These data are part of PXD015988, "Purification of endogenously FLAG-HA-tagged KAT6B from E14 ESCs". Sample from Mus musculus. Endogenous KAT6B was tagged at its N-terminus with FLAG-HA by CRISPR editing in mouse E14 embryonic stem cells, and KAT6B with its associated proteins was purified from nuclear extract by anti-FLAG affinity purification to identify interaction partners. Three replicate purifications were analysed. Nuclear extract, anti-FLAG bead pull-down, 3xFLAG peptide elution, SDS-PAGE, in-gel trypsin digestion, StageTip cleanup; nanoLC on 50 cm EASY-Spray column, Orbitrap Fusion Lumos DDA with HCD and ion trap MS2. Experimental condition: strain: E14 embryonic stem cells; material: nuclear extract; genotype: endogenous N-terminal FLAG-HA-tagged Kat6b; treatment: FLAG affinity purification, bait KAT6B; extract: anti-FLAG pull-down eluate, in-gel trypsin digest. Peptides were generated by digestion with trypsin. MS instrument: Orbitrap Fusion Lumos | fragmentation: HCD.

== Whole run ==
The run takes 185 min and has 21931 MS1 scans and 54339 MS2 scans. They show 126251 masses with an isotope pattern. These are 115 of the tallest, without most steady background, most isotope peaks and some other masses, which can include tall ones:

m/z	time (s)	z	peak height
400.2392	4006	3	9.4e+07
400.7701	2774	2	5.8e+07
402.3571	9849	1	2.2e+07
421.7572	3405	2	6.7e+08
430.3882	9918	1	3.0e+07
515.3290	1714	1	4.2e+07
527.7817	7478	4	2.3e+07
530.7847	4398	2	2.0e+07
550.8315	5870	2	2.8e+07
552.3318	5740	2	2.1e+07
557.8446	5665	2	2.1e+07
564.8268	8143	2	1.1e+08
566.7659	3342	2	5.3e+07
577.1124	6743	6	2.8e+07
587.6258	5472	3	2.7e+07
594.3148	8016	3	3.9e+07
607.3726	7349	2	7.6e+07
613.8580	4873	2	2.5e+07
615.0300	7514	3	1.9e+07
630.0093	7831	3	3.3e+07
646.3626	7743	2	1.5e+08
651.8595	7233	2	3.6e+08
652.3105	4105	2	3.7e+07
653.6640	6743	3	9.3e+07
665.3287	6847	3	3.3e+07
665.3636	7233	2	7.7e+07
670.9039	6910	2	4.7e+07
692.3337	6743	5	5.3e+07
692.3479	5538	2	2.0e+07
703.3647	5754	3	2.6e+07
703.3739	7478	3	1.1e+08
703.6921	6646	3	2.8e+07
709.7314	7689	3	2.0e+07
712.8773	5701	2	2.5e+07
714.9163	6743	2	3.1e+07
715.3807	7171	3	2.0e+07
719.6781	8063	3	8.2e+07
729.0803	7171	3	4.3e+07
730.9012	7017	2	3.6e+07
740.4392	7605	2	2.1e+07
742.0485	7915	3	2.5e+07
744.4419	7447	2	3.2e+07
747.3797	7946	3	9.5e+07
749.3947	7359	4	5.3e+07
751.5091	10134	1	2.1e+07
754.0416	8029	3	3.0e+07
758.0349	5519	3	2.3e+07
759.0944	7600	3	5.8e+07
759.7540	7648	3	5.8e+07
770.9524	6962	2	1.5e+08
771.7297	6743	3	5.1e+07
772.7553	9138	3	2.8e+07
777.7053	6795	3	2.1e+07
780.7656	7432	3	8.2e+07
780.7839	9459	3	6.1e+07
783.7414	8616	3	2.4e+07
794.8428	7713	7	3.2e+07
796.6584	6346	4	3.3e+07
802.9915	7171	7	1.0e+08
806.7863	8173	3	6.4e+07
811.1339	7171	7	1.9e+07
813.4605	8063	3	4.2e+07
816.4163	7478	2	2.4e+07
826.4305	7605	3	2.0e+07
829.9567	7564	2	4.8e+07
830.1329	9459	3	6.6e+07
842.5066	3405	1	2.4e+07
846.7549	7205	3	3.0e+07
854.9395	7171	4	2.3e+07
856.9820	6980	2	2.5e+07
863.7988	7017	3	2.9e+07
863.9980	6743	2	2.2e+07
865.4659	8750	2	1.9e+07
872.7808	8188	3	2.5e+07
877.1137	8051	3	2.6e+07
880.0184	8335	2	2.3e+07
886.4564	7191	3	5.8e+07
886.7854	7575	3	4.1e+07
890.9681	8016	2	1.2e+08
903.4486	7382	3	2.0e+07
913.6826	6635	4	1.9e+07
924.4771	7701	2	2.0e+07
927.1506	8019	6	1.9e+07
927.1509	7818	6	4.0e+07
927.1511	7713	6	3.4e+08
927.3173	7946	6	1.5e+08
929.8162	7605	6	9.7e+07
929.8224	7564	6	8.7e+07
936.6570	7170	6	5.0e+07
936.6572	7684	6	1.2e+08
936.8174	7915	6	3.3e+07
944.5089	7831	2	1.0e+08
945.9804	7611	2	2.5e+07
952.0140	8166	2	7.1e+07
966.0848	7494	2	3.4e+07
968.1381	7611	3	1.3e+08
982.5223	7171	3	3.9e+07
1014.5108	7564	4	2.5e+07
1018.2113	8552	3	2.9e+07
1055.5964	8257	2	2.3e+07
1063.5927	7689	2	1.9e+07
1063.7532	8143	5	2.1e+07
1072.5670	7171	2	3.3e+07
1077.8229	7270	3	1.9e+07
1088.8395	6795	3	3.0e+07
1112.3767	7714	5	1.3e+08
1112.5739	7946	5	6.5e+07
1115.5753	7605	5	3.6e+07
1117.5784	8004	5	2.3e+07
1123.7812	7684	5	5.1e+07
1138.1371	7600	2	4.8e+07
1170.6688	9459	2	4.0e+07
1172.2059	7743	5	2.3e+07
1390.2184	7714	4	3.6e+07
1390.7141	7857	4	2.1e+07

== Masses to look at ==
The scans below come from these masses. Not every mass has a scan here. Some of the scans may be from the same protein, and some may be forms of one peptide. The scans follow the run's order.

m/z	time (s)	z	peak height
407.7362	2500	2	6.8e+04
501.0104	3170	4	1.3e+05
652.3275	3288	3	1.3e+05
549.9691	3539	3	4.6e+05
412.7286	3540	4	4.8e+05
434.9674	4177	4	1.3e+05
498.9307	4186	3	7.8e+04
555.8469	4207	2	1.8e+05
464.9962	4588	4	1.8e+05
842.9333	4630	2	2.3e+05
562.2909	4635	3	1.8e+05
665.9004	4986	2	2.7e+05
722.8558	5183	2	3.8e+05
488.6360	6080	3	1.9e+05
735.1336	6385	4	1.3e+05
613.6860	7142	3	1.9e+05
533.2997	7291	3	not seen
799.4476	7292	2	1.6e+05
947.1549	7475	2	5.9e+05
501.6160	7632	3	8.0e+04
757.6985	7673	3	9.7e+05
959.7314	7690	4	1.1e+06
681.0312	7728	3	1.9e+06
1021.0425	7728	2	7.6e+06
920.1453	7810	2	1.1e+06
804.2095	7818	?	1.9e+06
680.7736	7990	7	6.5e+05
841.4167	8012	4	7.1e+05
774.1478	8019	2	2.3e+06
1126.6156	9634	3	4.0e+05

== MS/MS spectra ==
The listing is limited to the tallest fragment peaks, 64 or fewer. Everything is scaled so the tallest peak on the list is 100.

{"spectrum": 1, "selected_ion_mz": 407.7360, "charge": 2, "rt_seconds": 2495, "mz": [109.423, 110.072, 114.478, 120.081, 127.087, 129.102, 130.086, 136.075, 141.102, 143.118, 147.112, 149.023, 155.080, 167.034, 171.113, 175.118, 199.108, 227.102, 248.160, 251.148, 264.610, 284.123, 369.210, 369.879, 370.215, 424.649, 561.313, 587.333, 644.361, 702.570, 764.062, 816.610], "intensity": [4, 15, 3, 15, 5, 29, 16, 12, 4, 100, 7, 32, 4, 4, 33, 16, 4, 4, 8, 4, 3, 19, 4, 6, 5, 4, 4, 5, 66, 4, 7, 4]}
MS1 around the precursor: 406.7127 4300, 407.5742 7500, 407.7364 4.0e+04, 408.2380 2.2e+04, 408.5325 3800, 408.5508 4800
Matched peaks: {"127.087": "int. GP-CO", "129.102": "y1-H2O", "130.086": "y1-NH3", "143.118": "a2", "147.112": "y1", "155.080": "int. GP", "171.113": "b2", "199.108": "int. PE-CO", "227.102": "int. PE", "248.160": "y2", "284.123": "int. GPE", "587.333": "y5", "644.361": "y6"}
Best match: AVGPEITK (confidence 0.75)

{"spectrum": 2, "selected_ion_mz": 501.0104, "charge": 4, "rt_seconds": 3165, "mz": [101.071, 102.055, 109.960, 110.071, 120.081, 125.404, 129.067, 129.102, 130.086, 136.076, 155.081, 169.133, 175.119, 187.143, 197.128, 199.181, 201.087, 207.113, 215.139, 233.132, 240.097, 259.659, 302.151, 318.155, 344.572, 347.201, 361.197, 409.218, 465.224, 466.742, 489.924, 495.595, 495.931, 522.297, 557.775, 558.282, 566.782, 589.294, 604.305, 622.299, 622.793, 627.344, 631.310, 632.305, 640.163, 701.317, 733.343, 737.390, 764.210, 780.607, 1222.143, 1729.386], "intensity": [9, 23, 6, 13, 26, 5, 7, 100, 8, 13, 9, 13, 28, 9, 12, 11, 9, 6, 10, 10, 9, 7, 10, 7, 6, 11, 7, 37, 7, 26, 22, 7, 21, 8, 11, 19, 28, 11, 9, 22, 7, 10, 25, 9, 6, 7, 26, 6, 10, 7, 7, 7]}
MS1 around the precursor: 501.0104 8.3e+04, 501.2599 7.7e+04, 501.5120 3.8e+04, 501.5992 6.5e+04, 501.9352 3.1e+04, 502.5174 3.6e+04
Matched peaks: {"101.071": "immonium Q", "102.055": "immonium E", "175.119": "y1", "347.201": "y3", "466.742": "y8++", "557.775": "y10-H2O++", "566.782": "y10++", "604.305": "y5", "622.299": "y11-H2O++", "622.793": "y11-NH3++", "627.344": "b5", "631.310": "y11++", "733.343": "y6"}
Best match: LKEQQLEEAAKEQEATR (confidence 0.99)

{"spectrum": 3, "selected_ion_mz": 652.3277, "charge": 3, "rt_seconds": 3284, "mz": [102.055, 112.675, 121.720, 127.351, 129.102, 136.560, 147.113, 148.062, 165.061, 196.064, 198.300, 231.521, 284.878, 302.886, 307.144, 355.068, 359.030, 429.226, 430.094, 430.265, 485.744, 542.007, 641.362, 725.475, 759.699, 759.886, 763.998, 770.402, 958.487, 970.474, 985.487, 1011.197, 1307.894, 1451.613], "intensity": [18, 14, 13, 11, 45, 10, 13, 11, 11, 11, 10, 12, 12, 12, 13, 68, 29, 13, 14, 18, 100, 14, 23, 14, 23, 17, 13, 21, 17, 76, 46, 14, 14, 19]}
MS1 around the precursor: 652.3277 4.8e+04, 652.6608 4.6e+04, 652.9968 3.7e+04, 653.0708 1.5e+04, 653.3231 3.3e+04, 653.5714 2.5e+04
Matched peaks: {"102.055": "immonium E", "129.102": "y1-H2O", "147.113": "y1", "429.226": "b7++", "430.265": "y4", "485.744": "y9++", "641.362": "b5", "770.402": "b6", "970.474": "y9", "985.487": "b8"}
Best match: RELEIESQPGEEQPVSK (confidence 0.90)

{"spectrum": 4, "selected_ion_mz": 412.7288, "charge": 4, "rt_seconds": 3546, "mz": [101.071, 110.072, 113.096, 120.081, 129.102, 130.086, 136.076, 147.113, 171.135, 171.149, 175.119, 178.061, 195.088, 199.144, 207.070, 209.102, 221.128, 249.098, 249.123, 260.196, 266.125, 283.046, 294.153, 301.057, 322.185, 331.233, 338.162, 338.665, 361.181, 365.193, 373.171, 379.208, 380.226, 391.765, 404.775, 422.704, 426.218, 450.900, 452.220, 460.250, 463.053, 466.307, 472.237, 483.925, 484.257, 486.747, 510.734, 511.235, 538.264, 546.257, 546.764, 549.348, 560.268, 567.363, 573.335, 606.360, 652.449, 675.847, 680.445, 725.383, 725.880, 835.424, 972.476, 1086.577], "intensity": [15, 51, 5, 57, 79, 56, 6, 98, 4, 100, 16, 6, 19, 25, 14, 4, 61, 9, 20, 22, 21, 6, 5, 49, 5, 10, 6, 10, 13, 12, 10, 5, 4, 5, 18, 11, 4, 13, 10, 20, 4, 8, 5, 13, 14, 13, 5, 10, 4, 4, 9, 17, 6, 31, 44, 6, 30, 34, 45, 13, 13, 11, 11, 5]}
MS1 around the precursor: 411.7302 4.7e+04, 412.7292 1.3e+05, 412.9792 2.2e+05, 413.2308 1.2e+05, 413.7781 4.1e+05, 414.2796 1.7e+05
Matched peaks: {"101.071": "immonium Q", "110.072": "immonium H", "120.081": "immonium F", "129.102": "y1-H2O", "130.086": "y1-NH3", "147.113": "y1", "171.149": "a2", "195.088": "int. GH", "199.144": "b2", "209.102": "int. HA", "260.196": "y2", "266.125": "int. GHA", "294.153": "int. VGH", "322.185": "int. HAL", "331.233": "y3", "365.193": "int. LHN", "379.208": "int. GHAL", "450.900": "y12+++", "460.250": "int. FQAL", "483.925": "y13+++", "484.257": "y13+++ isotope", "486.747": "y8++", "606.360": "y5", "675.847": "y12++", "725.383": "y13++", "725.880": "y13++ isotope", "835.424": "y7", "972.476": "y8"}
Best match: VVVGHALHNDFQALK (confidence 0.99)

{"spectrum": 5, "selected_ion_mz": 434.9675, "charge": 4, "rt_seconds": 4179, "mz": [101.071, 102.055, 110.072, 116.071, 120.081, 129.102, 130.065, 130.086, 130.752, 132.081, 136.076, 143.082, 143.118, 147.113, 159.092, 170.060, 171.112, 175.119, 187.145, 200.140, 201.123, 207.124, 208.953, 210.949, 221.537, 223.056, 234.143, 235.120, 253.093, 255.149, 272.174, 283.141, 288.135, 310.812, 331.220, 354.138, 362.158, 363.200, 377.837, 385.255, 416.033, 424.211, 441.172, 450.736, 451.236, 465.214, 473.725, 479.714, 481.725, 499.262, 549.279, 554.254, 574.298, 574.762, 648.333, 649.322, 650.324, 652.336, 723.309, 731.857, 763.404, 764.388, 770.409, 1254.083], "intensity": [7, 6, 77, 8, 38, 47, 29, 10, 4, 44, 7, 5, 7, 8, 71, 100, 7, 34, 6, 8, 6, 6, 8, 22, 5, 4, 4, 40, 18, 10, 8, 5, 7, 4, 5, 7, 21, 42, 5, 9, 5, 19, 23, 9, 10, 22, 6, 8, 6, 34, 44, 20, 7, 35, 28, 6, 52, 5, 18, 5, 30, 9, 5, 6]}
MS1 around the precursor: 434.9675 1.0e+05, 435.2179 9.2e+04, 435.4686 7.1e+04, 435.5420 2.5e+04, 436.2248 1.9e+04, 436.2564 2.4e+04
Matched peaks: {"110.072": "immonium H", "159.092": "immonium W", "175.119": "y1", "272.174": "a2", "354.138": "int. THD", "363.200": "y3", "441.172": "int. STHD", "450.736": "y7++", "451.236": "y7++ isotope", "499.262": "y8++", "549.279": "y4", "650.324": "y5", "763.404": "y6"}
Best match: WLSTHDPHITWSTR (confidence 0.99)

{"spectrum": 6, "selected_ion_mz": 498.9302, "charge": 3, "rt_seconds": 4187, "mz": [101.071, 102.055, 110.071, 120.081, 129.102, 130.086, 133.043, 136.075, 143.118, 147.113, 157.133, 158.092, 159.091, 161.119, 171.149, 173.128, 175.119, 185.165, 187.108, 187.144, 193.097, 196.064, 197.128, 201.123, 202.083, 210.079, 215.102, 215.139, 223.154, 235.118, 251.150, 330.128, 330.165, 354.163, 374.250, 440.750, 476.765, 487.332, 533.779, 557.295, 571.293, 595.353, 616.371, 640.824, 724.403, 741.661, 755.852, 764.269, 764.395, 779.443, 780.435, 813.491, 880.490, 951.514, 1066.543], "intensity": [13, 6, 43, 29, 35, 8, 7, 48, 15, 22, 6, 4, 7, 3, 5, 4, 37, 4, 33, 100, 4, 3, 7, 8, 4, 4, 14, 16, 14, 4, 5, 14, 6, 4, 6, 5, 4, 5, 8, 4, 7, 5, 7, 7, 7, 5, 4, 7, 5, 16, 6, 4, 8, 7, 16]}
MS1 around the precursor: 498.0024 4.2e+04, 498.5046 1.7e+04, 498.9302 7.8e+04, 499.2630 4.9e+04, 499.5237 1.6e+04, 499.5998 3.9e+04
Matched peaks: {"102.055": "immonium E", "136.075": "immonium Y", "158.092": "y1-NH3", "175.119": "y1", "187.108": "int. DV-CO", "187.144": "a2", "197.128": "b2-H2O", "215.102": "int. DV", "215.139": "b2", "330.128": "int. DVD", "330.165": "b3", "374.250": "y3", "440.750": "y7++", "487.332": "y4", "533.779": "y9++", "616.371": "y5", "640.824": "y11++", "779.443": "y6", "880.490": "y7", "951.514": "y8", "1066.543": "y9"}
Best match: TLDVDATYEIAKR (confidence 0.99)

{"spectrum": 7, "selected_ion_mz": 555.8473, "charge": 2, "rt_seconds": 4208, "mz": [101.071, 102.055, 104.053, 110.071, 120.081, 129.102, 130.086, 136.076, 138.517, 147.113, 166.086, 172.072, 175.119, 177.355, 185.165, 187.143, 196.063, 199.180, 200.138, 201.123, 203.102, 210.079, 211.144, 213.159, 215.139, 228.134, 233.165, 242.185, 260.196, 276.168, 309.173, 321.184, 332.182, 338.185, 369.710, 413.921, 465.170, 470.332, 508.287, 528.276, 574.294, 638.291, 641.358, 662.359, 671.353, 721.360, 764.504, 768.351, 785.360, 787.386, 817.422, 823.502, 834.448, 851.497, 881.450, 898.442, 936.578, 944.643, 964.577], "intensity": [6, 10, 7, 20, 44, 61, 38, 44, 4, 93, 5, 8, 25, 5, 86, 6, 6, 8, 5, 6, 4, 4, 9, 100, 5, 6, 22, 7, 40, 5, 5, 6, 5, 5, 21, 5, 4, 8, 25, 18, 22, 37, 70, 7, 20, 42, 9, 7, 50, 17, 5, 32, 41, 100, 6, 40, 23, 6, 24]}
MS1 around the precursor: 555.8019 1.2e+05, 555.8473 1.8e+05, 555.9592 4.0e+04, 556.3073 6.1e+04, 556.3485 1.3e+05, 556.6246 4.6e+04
Matched peaks: {"102.055": "immonium E", "129.102": "y1-H2O", "130.086": "y1-NH3", "147.113": "y1", "242.185": "y2-H2O", "260.196": "y2", "321.184": "b5++", "369.710": "b6++", "470.332": "y4", "528.276": "b4", "641.358": "b5", "823.502": "a7", "851.497": "b7", "936.578": "y8-H2O", "964.577": "b8"}
Best match: RLEEIPLIK (confidence 0.75)

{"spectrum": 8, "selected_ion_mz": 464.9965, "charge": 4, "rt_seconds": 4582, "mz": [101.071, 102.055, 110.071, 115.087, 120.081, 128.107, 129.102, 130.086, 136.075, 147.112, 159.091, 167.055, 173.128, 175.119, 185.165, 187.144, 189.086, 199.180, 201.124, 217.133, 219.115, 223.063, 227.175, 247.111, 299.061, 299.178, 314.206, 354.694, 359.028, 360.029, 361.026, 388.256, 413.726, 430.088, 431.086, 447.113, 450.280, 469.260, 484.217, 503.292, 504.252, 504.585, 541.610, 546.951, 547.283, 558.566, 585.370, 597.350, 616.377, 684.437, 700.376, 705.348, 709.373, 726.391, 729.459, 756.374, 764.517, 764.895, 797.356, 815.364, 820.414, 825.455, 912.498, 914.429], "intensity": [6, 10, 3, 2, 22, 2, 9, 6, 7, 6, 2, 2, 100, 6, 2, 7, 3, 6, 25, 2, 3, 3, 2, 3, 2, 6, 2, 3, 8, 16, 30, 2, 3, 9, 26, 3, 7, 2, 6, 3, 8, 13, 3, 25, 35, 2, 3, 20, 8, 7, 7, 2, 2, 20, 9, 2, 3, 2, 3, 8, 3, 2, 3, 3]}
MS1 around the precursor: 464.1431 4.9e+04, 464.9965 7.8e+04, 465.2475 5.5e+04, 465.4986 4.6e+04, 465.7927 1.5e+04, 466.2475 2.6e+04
Matched peaks: {"101.071": "immonium Q", "102.055": "immonium E", "120.081": "immonium F", "129.102": "y1-H2O", "130.086": "y1-NH3", "147.112": "y1", "173.128": "a2", "201.124": "b2", "217.133": "y3-NH3++", "299.178": "y4++", "354.694": "y5-H2O++", "450.280": "y3", "597.350": "y4", "700.376": "y11++", "726.391": "y5", "764.895": "y12++", "820.414": "y13-NH3++", "825.455": "y6", "912.498": "y7"}
Best match: SLQESRPFSVEFFRK (confidence 0.99)

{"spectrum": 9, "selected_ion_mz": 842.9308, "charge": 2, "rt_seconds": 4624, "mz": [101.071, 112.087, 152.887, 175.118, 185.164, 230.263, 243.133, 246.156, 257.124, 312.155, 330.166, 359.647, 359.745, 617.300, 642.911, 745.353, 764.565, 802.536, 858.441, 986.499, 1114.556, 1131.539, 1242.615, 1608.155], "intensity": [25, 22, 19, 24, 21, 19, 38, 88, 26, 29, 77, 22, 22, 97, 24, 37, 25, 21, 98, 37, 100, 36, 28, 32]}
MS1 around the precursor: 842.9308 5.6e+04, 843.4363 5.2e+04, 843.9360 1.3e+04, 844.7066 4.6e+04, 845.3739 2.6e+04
Matched peaks: {"101.071": "immonium Q", "112.087": "immonium R-NH3", "175.118": "y1", "243.133": "b2", "246.156": "y2", "257.124": "int. QQ", "312.155": "b3-H2O", "330.166": "b3", "617.300": "y6", "745.353": "y7", "858.441": "y8", "986.499": "y9", "1114.556": "y10", "1242.615": "y11"}
Best match: LESLQQQLQAANDAR (confidence 0.99)

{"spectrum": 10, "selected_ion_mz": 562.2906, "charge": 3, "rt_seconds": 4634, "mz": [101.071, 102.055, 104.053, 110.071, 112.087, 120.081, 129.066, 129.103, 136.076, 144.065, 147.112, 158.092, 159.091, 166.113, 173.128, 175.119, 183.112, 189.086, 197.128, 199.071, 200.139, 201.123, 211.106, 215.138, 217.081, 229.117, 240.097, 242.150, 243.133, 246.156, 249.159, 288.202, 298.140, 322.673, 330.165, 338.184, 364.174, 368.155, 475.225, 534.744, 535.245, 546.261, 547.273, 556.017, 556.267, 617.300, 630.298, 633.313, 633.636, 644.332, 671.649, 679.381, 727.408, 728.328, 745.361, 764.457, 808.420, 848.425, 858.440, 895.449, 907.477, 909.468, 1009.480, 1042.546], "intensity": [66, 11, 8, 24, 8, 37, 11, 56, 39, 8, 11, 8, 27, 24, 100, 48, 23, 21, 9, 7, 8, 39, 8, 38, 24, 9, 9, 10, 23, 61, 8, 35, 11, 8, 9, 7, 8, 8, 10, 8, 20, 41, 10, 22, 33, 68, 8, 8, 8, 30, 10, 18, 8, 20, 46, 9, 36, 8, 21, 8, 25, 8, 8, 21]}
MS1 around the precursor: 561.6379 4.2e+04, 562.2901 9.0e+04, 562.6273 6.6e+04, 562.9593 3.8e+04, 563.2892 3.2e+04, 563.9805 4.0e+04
The same neutral mass as scan 9, in a different charge state and at about the same time. The peaks in common include that scan's b2, b3, y1, y2, y6, y7 and y8.
Matched peaks: {"101.071": "immonium Q", "102.055": "immonium E", "112.087": "immonium R-NH3", "158.092": "y1-NH3", "175.119": "y1", "215.138": "a2", "243.133": "b2", "246.156": "y2", "330.165": "b3", "364.174": "y7-H2O++", "475.225": "y4", "546.261": "y5", "617.300": "y6", "728.328": "y7-NH3", "745.361": "y7", "858.440": "y8"}
Best match: LESLQQQLQAANDAR (confidence 0.99)

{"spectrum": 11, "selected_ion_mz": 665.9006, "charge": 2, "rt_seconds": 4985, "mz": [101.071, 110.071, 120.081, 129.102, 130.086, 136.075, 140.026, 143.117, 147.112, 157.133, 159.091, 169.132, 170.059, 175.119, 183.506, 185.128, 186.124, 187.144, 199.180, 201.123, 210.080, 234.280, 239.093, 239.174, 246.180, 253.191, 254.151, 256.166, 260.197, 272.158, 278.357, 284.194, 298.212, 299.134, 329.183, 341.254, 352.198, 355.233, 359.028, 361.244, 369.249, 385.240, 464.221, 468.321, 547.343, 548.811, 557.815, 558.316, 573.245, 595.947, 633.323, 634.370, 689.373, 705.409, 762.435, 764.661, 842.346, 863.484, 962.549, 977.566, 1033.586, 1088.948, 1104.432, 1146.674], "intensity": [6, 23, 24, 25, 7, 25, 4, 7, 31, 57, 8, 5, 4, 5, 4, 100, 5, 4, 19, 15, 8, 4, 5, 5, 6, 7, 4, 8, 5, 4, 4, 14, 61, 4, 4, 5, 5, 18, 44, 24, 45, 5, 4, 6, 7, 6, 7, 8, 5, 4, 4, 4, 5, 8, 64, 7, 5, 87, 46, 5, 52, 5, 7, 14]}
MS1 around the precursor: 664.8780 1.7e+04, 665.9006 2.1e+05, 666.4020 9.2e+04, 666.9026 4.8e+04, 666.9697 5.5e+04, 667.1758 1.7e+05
Matched peaks: {"129.102": "y1-H2O", "130.086": "y1-NH3", "147.112": "y1", "157.133": "a2", "185.128": "b2", "201.123": "int. VT", "254.151": "int. AVT-H2O", "260.197": "y2", "272.158": "int. AVT", "284.194": "int. IAV", "298.212": "b3", "329.183": "int. AVTG", "341.254": "a4", "361.244": "y3", "369.249": "b4", "468.321": "b5", "547.343": "y5", "634.370": "y6", "705.409": "y7", "762.435": "y8", "863.484": "y9", "962.549": "y10", "1033.586": "y11", "1146.674": "y12"}
Best match: AIIAVTGASSVTLK (confidence 0.99)

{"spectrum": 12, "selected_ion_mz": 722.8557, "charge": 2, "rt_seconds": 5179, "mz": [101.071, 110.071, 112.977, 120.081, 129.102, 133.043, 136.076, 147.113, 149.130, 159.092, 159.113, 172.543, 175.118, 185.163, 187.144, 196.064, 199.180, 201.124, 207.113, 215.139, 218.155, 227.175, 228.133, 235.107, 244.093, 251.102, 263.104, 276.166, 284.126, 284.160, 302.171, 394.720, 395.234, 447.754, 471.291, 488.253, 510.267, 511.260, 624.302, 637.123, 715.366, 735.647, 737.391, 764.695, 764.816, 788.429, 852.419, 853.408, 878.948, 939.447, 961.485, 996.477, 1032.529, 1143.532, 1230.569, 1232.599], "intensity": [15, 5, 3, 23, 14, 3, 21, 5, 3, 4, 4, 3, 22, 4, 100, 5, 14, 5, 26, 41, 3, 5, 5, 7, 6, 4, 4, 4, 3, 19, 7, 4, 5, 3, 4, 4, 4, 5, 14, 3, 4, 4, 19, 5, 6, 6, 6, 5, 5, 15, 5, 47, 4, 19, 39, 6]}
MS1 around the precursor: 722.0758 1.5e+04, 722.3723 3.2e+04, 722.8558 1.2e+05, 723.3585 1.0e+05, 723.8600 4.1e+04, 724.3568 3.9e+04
Matched peaks: {"120.081": "immonium F", "136.076": "immonium Y", "175.118": "y1", "187.144": "a2", "201.124": "int. LS", "207.113": "int. SF-CO", "215.139": "b2", "228.133": "int. LN", "235.107": "int. SF", "276.166": "y2", "284.160": "b3-H2O", "302.171": "b3", "488.253": "b5-H2O", "510.267": "y4", "624.302": "y5", "737.391": "y6", "852.419": "y7", "939.447": "y8", "996.477": "y9", "1143.532": "y10", "1230.569": "y11"}
Best match: TLSFGSDLNYATR (confidence 0.99)

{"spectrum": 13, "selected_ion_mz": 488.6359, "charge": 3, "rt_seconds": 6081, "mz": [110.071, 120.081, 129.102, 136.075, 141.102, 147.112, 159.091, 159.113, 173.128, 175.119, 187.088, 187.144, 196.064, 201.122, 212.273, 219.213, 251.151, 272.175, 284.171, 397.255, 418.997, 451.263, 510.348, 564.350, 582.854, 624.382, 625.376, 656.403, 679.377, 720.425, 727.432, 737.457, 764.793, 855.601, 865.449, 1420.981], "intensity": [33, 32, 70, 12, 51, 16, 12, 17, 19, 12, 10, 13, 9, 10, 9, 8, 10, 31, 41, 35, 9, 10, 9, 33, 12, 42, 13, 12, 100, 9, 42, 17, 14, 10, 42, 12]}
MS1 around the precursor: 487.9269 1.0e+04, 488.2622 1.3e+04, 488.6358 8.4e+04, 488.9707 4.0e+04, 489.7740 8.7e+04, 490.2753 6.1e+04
Matched peaks: {"110.071": "immonium H", "129.102": "y1-H2O", "147.112": "y1", "159.113": "a2", "284.171": "y2", "397.255": "y3", "582.854": "y10++", "624.382": "y5", "656.403": "b6", "727.432": "b7", "737.457": "y6"}
Best match: VSLKDLALNLLHK (confidence 0.99)

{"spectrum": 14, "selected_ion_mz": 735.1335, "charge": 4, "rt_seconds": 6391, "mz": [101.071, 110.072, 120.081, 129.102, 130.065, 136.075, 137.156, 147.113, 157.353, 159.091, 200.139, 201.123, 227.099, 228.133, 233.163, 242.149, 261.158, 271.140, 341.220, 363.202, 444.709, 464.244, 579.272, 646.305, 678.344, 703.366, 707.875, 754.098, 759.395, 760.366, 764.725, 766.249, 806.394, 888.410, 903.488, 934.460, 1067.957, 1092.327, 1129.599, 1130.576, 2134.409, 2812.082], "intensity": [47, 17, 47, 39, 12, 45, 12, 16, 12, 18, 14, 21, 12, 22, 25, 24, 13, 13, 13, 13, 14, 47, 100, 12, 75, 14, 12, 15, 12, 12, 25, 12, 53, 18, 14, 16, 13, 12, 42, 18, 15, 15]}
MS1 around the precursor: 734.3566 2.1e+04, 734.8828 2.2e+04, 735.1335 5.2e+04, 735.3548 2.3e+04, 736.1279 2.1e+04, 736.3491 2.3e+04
Matched peaks: none made
Best match: unknown

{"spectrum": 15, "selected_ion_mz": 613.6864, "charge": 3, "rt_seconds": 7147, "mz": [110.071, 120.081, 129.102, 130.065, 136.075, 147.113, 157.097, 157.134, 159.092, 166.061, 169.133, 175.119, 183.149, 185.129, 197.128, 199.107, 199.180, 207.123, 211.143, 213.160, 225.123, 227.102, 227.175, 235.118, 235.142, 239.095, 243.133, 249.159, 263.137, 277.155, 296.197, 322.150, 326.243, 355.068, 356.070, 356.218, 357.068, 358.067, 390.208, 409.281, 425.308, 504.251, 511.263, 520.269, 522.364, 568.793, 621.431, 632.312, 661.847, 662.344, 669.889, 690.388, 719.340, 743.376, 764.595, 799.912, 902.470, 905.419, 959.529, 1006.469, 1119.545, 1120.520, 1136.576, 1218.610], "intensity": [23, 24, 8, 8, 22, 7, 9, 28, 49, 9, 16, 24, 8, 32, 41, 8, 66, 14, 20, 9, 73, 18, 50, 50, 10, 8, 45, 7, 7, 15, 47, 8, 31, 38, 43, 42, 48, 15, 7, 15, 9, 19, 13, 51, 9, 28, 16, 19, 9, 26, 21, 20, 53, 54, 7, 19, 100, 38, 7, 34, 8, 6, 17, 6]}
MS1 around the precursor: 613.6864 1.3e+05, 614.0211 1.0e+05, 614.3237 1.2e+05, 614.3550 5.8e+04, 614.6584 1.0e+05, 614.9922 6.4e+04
Matched peaks: {"159.092": "immonium W", "175.119": "y1", "199.180": "a2", "227.175": "b2", "296.197": "int. VVP", "326.243": "b3", "390.208": "y3", "409.281": "int. IVVP", "425.308": "b4", "504.251": "y4", "522.364": "b5", "621.431": "b6", "632.312": "y5", "719.340": "y6", "905.419": "y7", "1006.469": "y8", "1119.545": "y9", "1218.610": "y10"}
Best match: IIVVPVVITWSQNTNR (confidence 0.99)

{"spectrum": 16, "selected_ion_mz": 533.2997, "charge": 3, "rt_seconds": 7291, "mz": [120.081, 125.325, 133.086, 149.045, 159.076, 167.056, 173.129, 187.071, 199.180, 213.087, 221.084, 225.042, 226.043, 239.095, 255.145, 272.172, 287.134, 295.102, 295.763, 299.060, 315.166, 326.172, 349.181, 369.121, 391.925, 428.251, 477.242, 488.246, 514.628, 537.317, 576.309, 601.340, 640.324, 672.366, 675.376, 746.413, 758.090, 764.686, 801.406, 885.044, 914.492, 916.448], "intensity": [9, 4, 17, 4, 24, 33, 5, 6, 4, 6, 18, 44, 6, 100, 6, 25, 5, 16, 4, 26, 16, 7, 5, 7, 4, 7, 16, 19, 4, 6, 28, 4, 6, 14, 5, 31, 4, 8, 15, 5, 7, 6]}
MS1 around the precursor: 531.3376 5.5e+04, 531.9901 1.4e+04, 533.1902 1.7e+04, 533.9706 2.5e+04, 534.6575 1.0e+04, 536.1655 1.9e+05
Matched peaks: {"315.166": "b3", "349.181": "y3", "428.251": "b4", "477.242": "y4", "576.309": "y5", "640.324": "b6", "675.376": "y6", "746.413": "y7"}
Best match: NSLLPDIVAVVQSSR (confidence 0.99)
Probable second peptide in the scan: DAVSAQLLEALSEPR (3+, m/z 533.62): b2 187.071, y2 272.172, y4 488.246, y6 672.366, y7 801.406, y8 914.492

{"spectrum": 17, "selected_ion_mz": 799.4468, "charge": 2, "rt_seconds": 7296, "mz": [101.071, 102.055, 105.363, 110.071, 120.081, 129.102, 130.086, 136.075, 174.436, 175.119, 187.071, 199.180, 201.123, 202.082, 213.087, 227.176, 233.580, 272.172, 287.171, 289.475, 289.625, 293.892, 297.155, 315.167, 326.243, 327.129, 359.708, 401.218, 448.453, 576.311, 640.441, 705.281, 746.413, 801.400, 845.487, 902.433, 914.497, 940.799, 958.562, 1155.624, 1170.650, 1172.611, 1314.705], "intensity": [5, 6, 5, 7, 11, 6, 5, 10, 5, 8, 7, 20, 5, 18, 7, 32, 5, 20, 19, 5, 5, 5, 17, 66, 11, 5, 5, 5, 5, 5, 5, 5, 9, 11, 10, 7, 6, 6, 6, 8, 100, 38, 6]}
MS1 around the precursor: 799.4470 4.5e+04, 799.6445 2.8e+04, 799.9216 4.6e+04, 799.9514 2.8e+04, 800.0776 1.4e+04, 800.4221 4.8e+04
Same neutral mass as scan 16, in a different charge state and at about the same time. Recurring here: that scan's b3, y5 and y7.
Matched peaks: {"101.071": "immonium Q", "175.119": "y1", "199.180": "int. LL-CO", "201.123": "int. SL", "202.082": "b2", "213.087": "int. PD", "227.176": "int. LL", "287.171": "a3", "297.155": "b3-H2O", "315.167": "b3", "576.311": "y5", "746.413": "y7", "845.487": "y8", "958.562": "y9", "1170.650": "y11"}
Best match: NSLLPDIVAVVQSSR (confidence 0.99)

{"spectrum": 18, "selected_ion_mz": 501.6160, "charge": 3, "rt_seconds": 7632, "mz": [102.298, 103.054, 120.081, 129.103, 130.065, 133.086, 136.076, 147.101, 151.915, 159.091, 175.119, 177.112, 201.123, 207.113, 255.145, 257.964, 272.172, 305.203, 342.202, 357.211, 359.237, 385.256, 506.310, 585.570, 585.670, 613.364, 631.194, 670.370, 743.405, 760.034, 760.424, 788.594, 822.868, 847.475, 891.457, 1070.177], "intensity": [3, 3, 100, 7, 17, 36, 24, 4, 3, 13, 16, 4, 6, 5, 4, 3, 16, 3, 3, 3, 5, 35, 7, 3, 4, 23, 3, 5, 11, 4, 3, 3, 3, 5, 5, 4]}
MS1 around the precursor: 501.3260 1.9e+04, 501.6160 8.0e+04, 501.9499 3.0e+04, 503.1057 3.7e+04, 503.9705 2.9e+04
Matched peaks: {"120.081": "immonium F", "159.091": "immonium W", "175.119": "y1", "255.145": "y2-NH3", "272.172": "y2", "342.202": "int. LDL", "357.211": "b3", "385.256": "y3", "613.364": "y5", "743.405": "b6", "760.424": "y6", "847.475": "y7"}
Best match: KLDLWSFLDIPR (confidence 0.99)

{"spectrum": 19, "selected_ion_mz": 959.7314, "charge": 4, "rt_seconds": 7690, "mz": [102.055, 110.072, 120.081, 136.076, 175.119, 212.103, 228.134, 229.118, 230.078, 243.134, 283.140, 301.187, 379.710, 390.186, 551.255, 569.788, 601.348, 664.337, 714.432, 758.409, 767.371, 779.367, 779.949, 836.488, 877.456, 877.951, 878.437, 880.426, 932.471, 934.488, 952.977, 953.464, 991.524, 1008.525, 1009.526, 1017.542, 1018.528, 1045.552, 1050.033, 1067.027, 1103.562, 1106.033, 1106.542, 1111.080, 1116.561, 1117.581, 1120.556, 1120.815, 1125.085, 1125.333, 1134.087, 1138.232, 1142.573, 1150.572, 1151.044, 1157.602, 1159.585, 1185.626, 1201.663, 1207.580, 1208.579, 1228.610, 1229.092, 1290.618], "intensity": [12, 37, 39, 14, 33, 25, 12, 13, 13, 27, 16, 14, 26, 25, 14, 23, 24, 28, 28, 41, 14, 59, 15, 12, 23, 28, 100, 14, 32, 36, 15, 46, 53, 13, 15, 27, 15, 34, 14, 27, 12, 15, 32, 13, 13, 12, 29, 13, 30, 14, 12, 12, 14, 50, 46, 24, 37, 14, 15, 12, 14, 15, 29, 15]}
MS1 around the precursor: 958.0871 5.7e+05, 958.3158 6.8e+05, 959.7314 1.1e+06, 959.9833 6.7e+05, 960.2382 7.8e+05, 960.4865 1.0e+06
Matched peaks: none made
Best match: no reliable match

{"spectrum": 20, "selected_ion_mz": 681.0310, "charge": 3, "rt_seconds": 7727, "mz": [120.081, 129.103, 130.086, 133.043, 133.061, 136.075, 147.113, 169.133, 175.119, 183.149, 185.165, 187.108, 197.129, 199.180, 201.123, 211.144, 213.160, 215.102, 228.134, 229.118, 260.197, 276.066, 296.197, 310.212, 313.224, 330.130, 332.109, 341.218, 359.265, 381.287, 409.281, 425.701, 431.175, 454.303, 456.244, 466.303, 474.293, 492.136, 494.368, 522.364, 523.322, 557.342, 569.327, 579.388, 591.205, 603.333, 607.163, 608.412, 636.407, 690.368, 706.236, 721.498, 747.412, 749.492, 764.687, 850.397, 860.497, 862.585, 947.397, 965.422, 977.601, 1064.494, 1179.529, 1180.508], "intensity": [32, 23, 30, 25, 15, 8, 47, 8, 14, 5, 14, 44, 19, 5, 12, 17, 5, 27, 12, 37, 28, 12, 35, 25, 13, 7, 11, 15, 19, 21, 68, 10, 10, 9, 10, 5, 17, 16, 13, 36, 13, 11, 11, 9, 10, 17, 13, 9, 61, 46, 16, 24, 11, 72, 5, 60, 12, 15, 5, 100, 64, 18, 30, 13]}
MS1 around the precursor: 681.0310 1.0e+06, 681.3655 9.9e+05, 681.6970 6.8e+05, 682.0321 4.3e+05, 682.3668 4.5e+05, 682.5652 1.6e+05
Matched peaks: {"129.103": "y1-H2O", "130.086": "y1-NH3", "133.043": "immonium C(cam)", "147.113": "y1", "169.133": "int. PV-CO", "183.149": "a2", "185.165": "int. VI-CO", "187.108": "int. DV-CO", "197.129": "int. PV", "201.123": "int. LD-CO", "211.144": "b2", "213.160": "int. VI", "215.102": "int. DV", "228.134": "int. IGG", "229.118": "int. LD", "260.197": "y2", "276.066": "int. DC(cam)", "296.197": "int. PVV", "310.212": "b3", "330.130": "int. DVD", "332.109": "int. SED", "341.218": "int. IGGL", "359.265": "y3", "381.287": "a4", "409.281": "b4", "425.701": "y7++", "431.175": "int. SEDV", "466.303": "int. PVVIG", "474.293": "y4", "492.136": "int. DC(cam)SE", "494.368": "a5", "522.364": "b5", "523.322": "int. PVVIGG", "579.388": "b6", "603.333": "y5", "608.412": "a7", "636.407": "b7", "690.368": "y6", "721.498": "a8", "749.492": "b8", "850.397": "y7", "862.585": "b9", "965.422": "y8", "977.601": "b10", "1064.494": "y9", "1179.529": "y10"}
Best match: LPVVIGGLLDVDC(cam)SEDVIK (confidence 0.99)

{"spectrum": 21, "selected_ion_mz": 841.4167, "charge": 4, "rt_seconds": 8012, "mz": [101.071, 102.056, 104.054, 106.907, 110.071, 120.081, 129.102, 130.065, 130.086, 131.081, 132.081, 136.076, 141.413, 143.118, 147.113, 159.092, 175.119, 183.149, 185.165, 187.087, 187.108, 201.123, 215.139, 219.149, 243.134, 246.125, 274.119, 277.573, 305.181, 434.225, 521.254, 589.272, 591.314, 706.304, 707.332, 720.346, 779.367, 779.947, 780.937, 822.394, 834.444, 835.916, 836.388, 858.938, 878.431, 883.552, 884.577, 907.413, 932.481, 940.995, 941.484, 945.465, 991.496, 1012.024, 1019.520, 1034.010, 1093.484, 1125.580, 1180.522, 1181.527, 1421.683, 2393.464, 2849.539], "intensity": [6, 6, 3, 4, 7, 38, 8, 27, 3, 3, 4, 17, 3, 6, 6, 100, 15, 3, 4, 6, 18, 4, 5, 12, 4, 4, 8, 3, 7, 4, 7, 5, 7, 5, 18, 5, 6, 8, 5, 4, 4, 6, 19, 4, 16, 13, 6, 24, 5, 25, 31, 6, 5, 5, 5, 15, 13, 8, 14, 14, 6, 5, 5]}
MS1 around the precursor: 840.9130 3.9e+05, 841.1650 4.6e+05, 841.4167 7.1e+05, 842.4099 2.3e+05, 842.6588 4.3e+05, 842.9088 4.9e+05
Matched peaks: {"101.071": "immonium Q", "102.056": "immonium E", "110.071": "immonium H", "120.081": "immonium F", "129.102": "y1-H2O", "130.086": "y1-NH3", "147.113": "y1", "159.092": "immonium W", "201.123": "y2-NH3", "246.125": "int. C(cam)L-CO", "274.119": "int. C(cam)L", "305.181": "y3", "434.225": "y4", "521.254": "y5", "707.332": "y6", "779.367": "b13++", "835.916": "b14++", "836.388": "y7", "907.413": "y8", "932.481": "b16-NH3++", "940.995": "b16++", "945.465": "b8", "1034.010": "b17++", "1093.484": "y9", "1125.580": "b19-NH3++", "1180.522": "y10", "1181.527": "y10 isotope"}
Best match: FEEAFAHLKPQVC(cam)LPLWISWAEWSESAK as its M+3 isotope (confidence 0.99)

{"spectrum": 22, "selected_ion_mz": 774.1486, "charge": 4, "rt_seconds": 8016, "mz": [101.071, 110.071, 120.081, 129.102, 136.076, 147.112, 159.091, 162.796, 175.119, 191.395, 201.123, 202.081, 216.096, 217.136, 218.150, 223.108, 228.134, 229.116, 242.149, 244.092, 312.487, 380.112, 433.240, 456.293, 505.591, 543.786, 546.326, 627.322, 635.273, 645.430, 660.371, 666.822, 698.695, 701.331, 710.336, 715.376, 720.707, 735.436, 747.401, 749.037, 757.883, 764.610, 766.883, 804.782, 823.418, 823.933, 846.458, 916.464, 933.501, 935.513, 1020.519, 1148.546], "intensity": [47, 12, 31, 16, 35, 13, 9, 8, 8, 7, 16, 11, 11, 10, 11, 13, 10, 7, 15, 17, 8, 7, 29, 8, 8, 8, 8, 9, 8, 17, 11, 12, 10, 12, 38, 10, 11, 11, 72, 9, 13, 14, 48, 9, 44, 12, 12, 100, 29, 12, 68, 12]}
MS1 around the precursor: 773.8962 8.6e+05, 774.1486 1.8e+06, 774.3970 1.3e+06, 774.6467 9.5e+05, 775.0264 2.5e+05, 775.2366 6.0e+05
Matched peaks: {"101.071": "immonium Q", "120.081": "immonium F", "129.102": "y1-H2O", "147.112": "y1", "201.123": "y2-NH3", "202.081": "int. SN", "216.096": "int. QS", "218.150": "y2", "228.134": "int. NL", "229.116": "int. DL", "242.149": "int. QL", "433.240": "y4", "546.326": "y5", "635.273": "b5", "660.371": "y6", "666.822": "b11++", "701.331": "b12-H2O++", "710.336": "b12++", "715.376": "y14-H2O++", "720.707": "b19+++", "747.401": "y7", "757.883": "b13-H2O++", "766.883": "b13++", "823.418": "b14++", "846.458": "y8", "916.464": "b16++", "933.501": "y9", "1020.519": "y10", "1148.546": "b9"}
Best match: SRFEDEKQQLASLIADLQSSVSNLSQAK as its M+1 isotope (confidence 0.90); alternatively SRFEDEKQQLASLIADLQ(deam)SSVSNLSQAK (confidence 0.10)

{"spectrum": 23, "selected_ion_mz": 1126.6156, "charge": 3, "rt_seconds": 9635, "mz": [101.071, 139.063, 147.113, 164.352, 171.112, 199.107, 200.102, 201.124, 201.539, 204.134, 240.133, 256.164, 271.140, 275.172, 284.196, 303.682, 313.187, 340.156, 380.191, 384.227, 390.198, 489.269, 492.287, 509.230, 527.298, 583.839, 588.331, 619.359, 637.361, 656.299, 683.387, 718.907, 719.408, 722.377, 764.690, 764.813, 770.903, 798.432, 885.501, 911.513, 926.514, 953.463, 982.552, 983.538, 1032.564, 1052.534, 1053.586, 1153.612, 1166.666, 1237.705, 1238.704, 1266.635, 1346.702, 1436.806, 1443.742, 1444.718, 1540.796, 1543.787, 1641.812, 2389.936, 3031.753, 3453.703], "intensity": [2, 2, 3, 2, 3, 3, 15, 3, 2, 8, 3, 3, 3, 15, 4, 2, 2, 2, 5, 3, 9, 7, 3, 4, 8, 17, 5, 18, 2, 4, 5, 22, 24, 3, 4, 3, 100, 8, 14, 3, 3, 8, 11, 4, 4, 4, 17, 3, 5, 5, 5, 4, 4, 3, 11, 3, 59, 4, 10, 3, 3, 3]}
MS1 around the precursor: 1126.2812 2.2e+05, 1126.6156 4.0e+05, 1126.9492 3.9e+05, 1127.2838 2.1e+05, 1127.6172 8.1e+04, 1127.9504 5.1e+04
Matched peaks: {"101.071": "immonium Q", "147.113": "y1", "171.112": "b2", "199.107": "int. TP", "200.102": "int. AQ", "201.124": "int. SL", "204.134": "y2", "256.164": "int. LAA", "271.140": "int. AQA", "275.172": "y3", "284.196": "b3", "313.187": "int. LAQ", "380.191": "int. PPGQ", "390.198": "y4", "489.269": "y5", "509.230": "int. PPGQE", "588.331": "y6", "656.299": "int. PPGQEF", "722.377": "y14++", "770.903": "y15++", "798.432": "b8", "885.501": "y9", "911.513": "b9", "982.552": "b10", "1032.564": "y10", "1053.586": "b11", "1153.612": "y23-H2O++", "1166.666": "b12", "1237.705": "b13", "1238.704": "b13 isotope", "1346.702": "y13", "1436.806": "b15", "1443.742": "y14", "1540.796": "y15"}
Best match: LGLAEQSVLAALAQAVSLTPPGQEFPTVVVDAGK as its M+1 isotope (confidence 0.99)

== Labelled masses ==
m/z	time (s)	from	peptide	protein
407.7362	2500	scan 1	AVGPEITK (uncertain)	Ppp2r1a, if the peptide is right
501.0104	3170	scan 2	LKEQQLEEAAKEQEATR	Numa1
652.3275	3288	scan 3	RELEIESQPGEEQPVSK	Utp6
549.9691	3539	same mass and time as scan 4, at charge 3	VVVGHALHNDFQALK	Aen
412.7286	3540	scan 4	VVVGHALHNDFQALK	Aen
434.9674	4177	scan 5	WLSTHDPHITWSTR	Peg10
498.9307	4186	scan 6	TLDVDATYEIAKR	Lig1
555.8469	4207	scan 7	RLEEIPLIK (uncertain)	Eif3a, if the peptide is right
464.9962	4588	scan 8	SLQESRPFSVEFFRK	Utp6
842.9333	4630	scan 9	LESLQQQLQAANDAR	Numa1
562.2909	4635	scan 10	LESLQQQLQAANDAR	Numa1
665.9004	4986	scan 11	AIIAVTGASSVTLK	Utp6
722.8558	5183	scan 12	TLSFGSDLNYATR	Eif3a
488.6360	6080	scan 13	VSLKDLALNLLHK	Aen
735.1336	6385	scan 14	not assigned	-
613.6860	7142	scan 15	IIVVPVVITWSQNTNR	Peg10
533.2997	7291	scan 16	NSLLPDIVAVVQSSR	Ntpcr
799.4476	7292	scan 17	NSLLPDIVAVVQSSR	Ntpcr
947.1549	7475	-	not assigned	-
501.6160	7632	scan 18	KLDLWSFLDIPR	Net1
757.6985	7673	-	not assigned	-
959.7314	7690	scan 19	not assigned	-
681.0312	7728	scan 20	LPVVIGGLLDVDC(cam)SEDVIK	Cltc
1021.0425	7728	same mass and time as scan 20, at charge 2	LPVVIGGLLDVDC(cam)SEDVIK	Cltc
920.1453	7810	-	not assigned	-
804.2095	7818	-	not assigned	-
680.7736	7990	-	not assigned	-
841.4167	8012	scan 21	FEEAFAHLKPQVC(cam)LPLWISWAEWSESAK as its M+3 isotope	Utp6
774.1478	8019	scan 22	SRFEDEKQQLASLIADLQSSVSNLSQAK as its M+1 isotope	Numa1
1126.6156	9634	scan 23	LGLAEQSVLAALAQAVSLTPPGQEFPTVVVDAGK as its M+1 isotope	Lig1

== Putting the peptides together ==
- Scans 2, 9, 10 and 22: 3 peptides of Nuclear mitotic apparatus protein 1 (Numa1, E9Q7G0). These scans cover residues 453-480, 556-572 and 611-625 of its 2094 residues.
- Scans 3, 8, 11 and 21: 4 peptides of U3 small nucleolar RNA-associated protein 6 homolog (Utp6, Q8VCY6). These scans cover residues 280-296, 426-453, 465-478 and 500-514 of its 597 residues.
- Scans 4 and 13: 2 peptides of Apoptosis-enhancing nuclease (Aen, Q9CZI9). These scans cover residues 188-202 and 231-243 of its 336 residues.
- Scans 5 and 15: 2 peptides of Retrotransposon-derived protein PEG10 (Peg10, Q7TN75). These scans cover residues 499-512 and 909-924 of its 958 residues.
- Scans 6 and 23: 2 peptides of DNA ligase 1 (Lig1, P37913). These scans cover residues 450-483 and 724-736 of its 916 residues.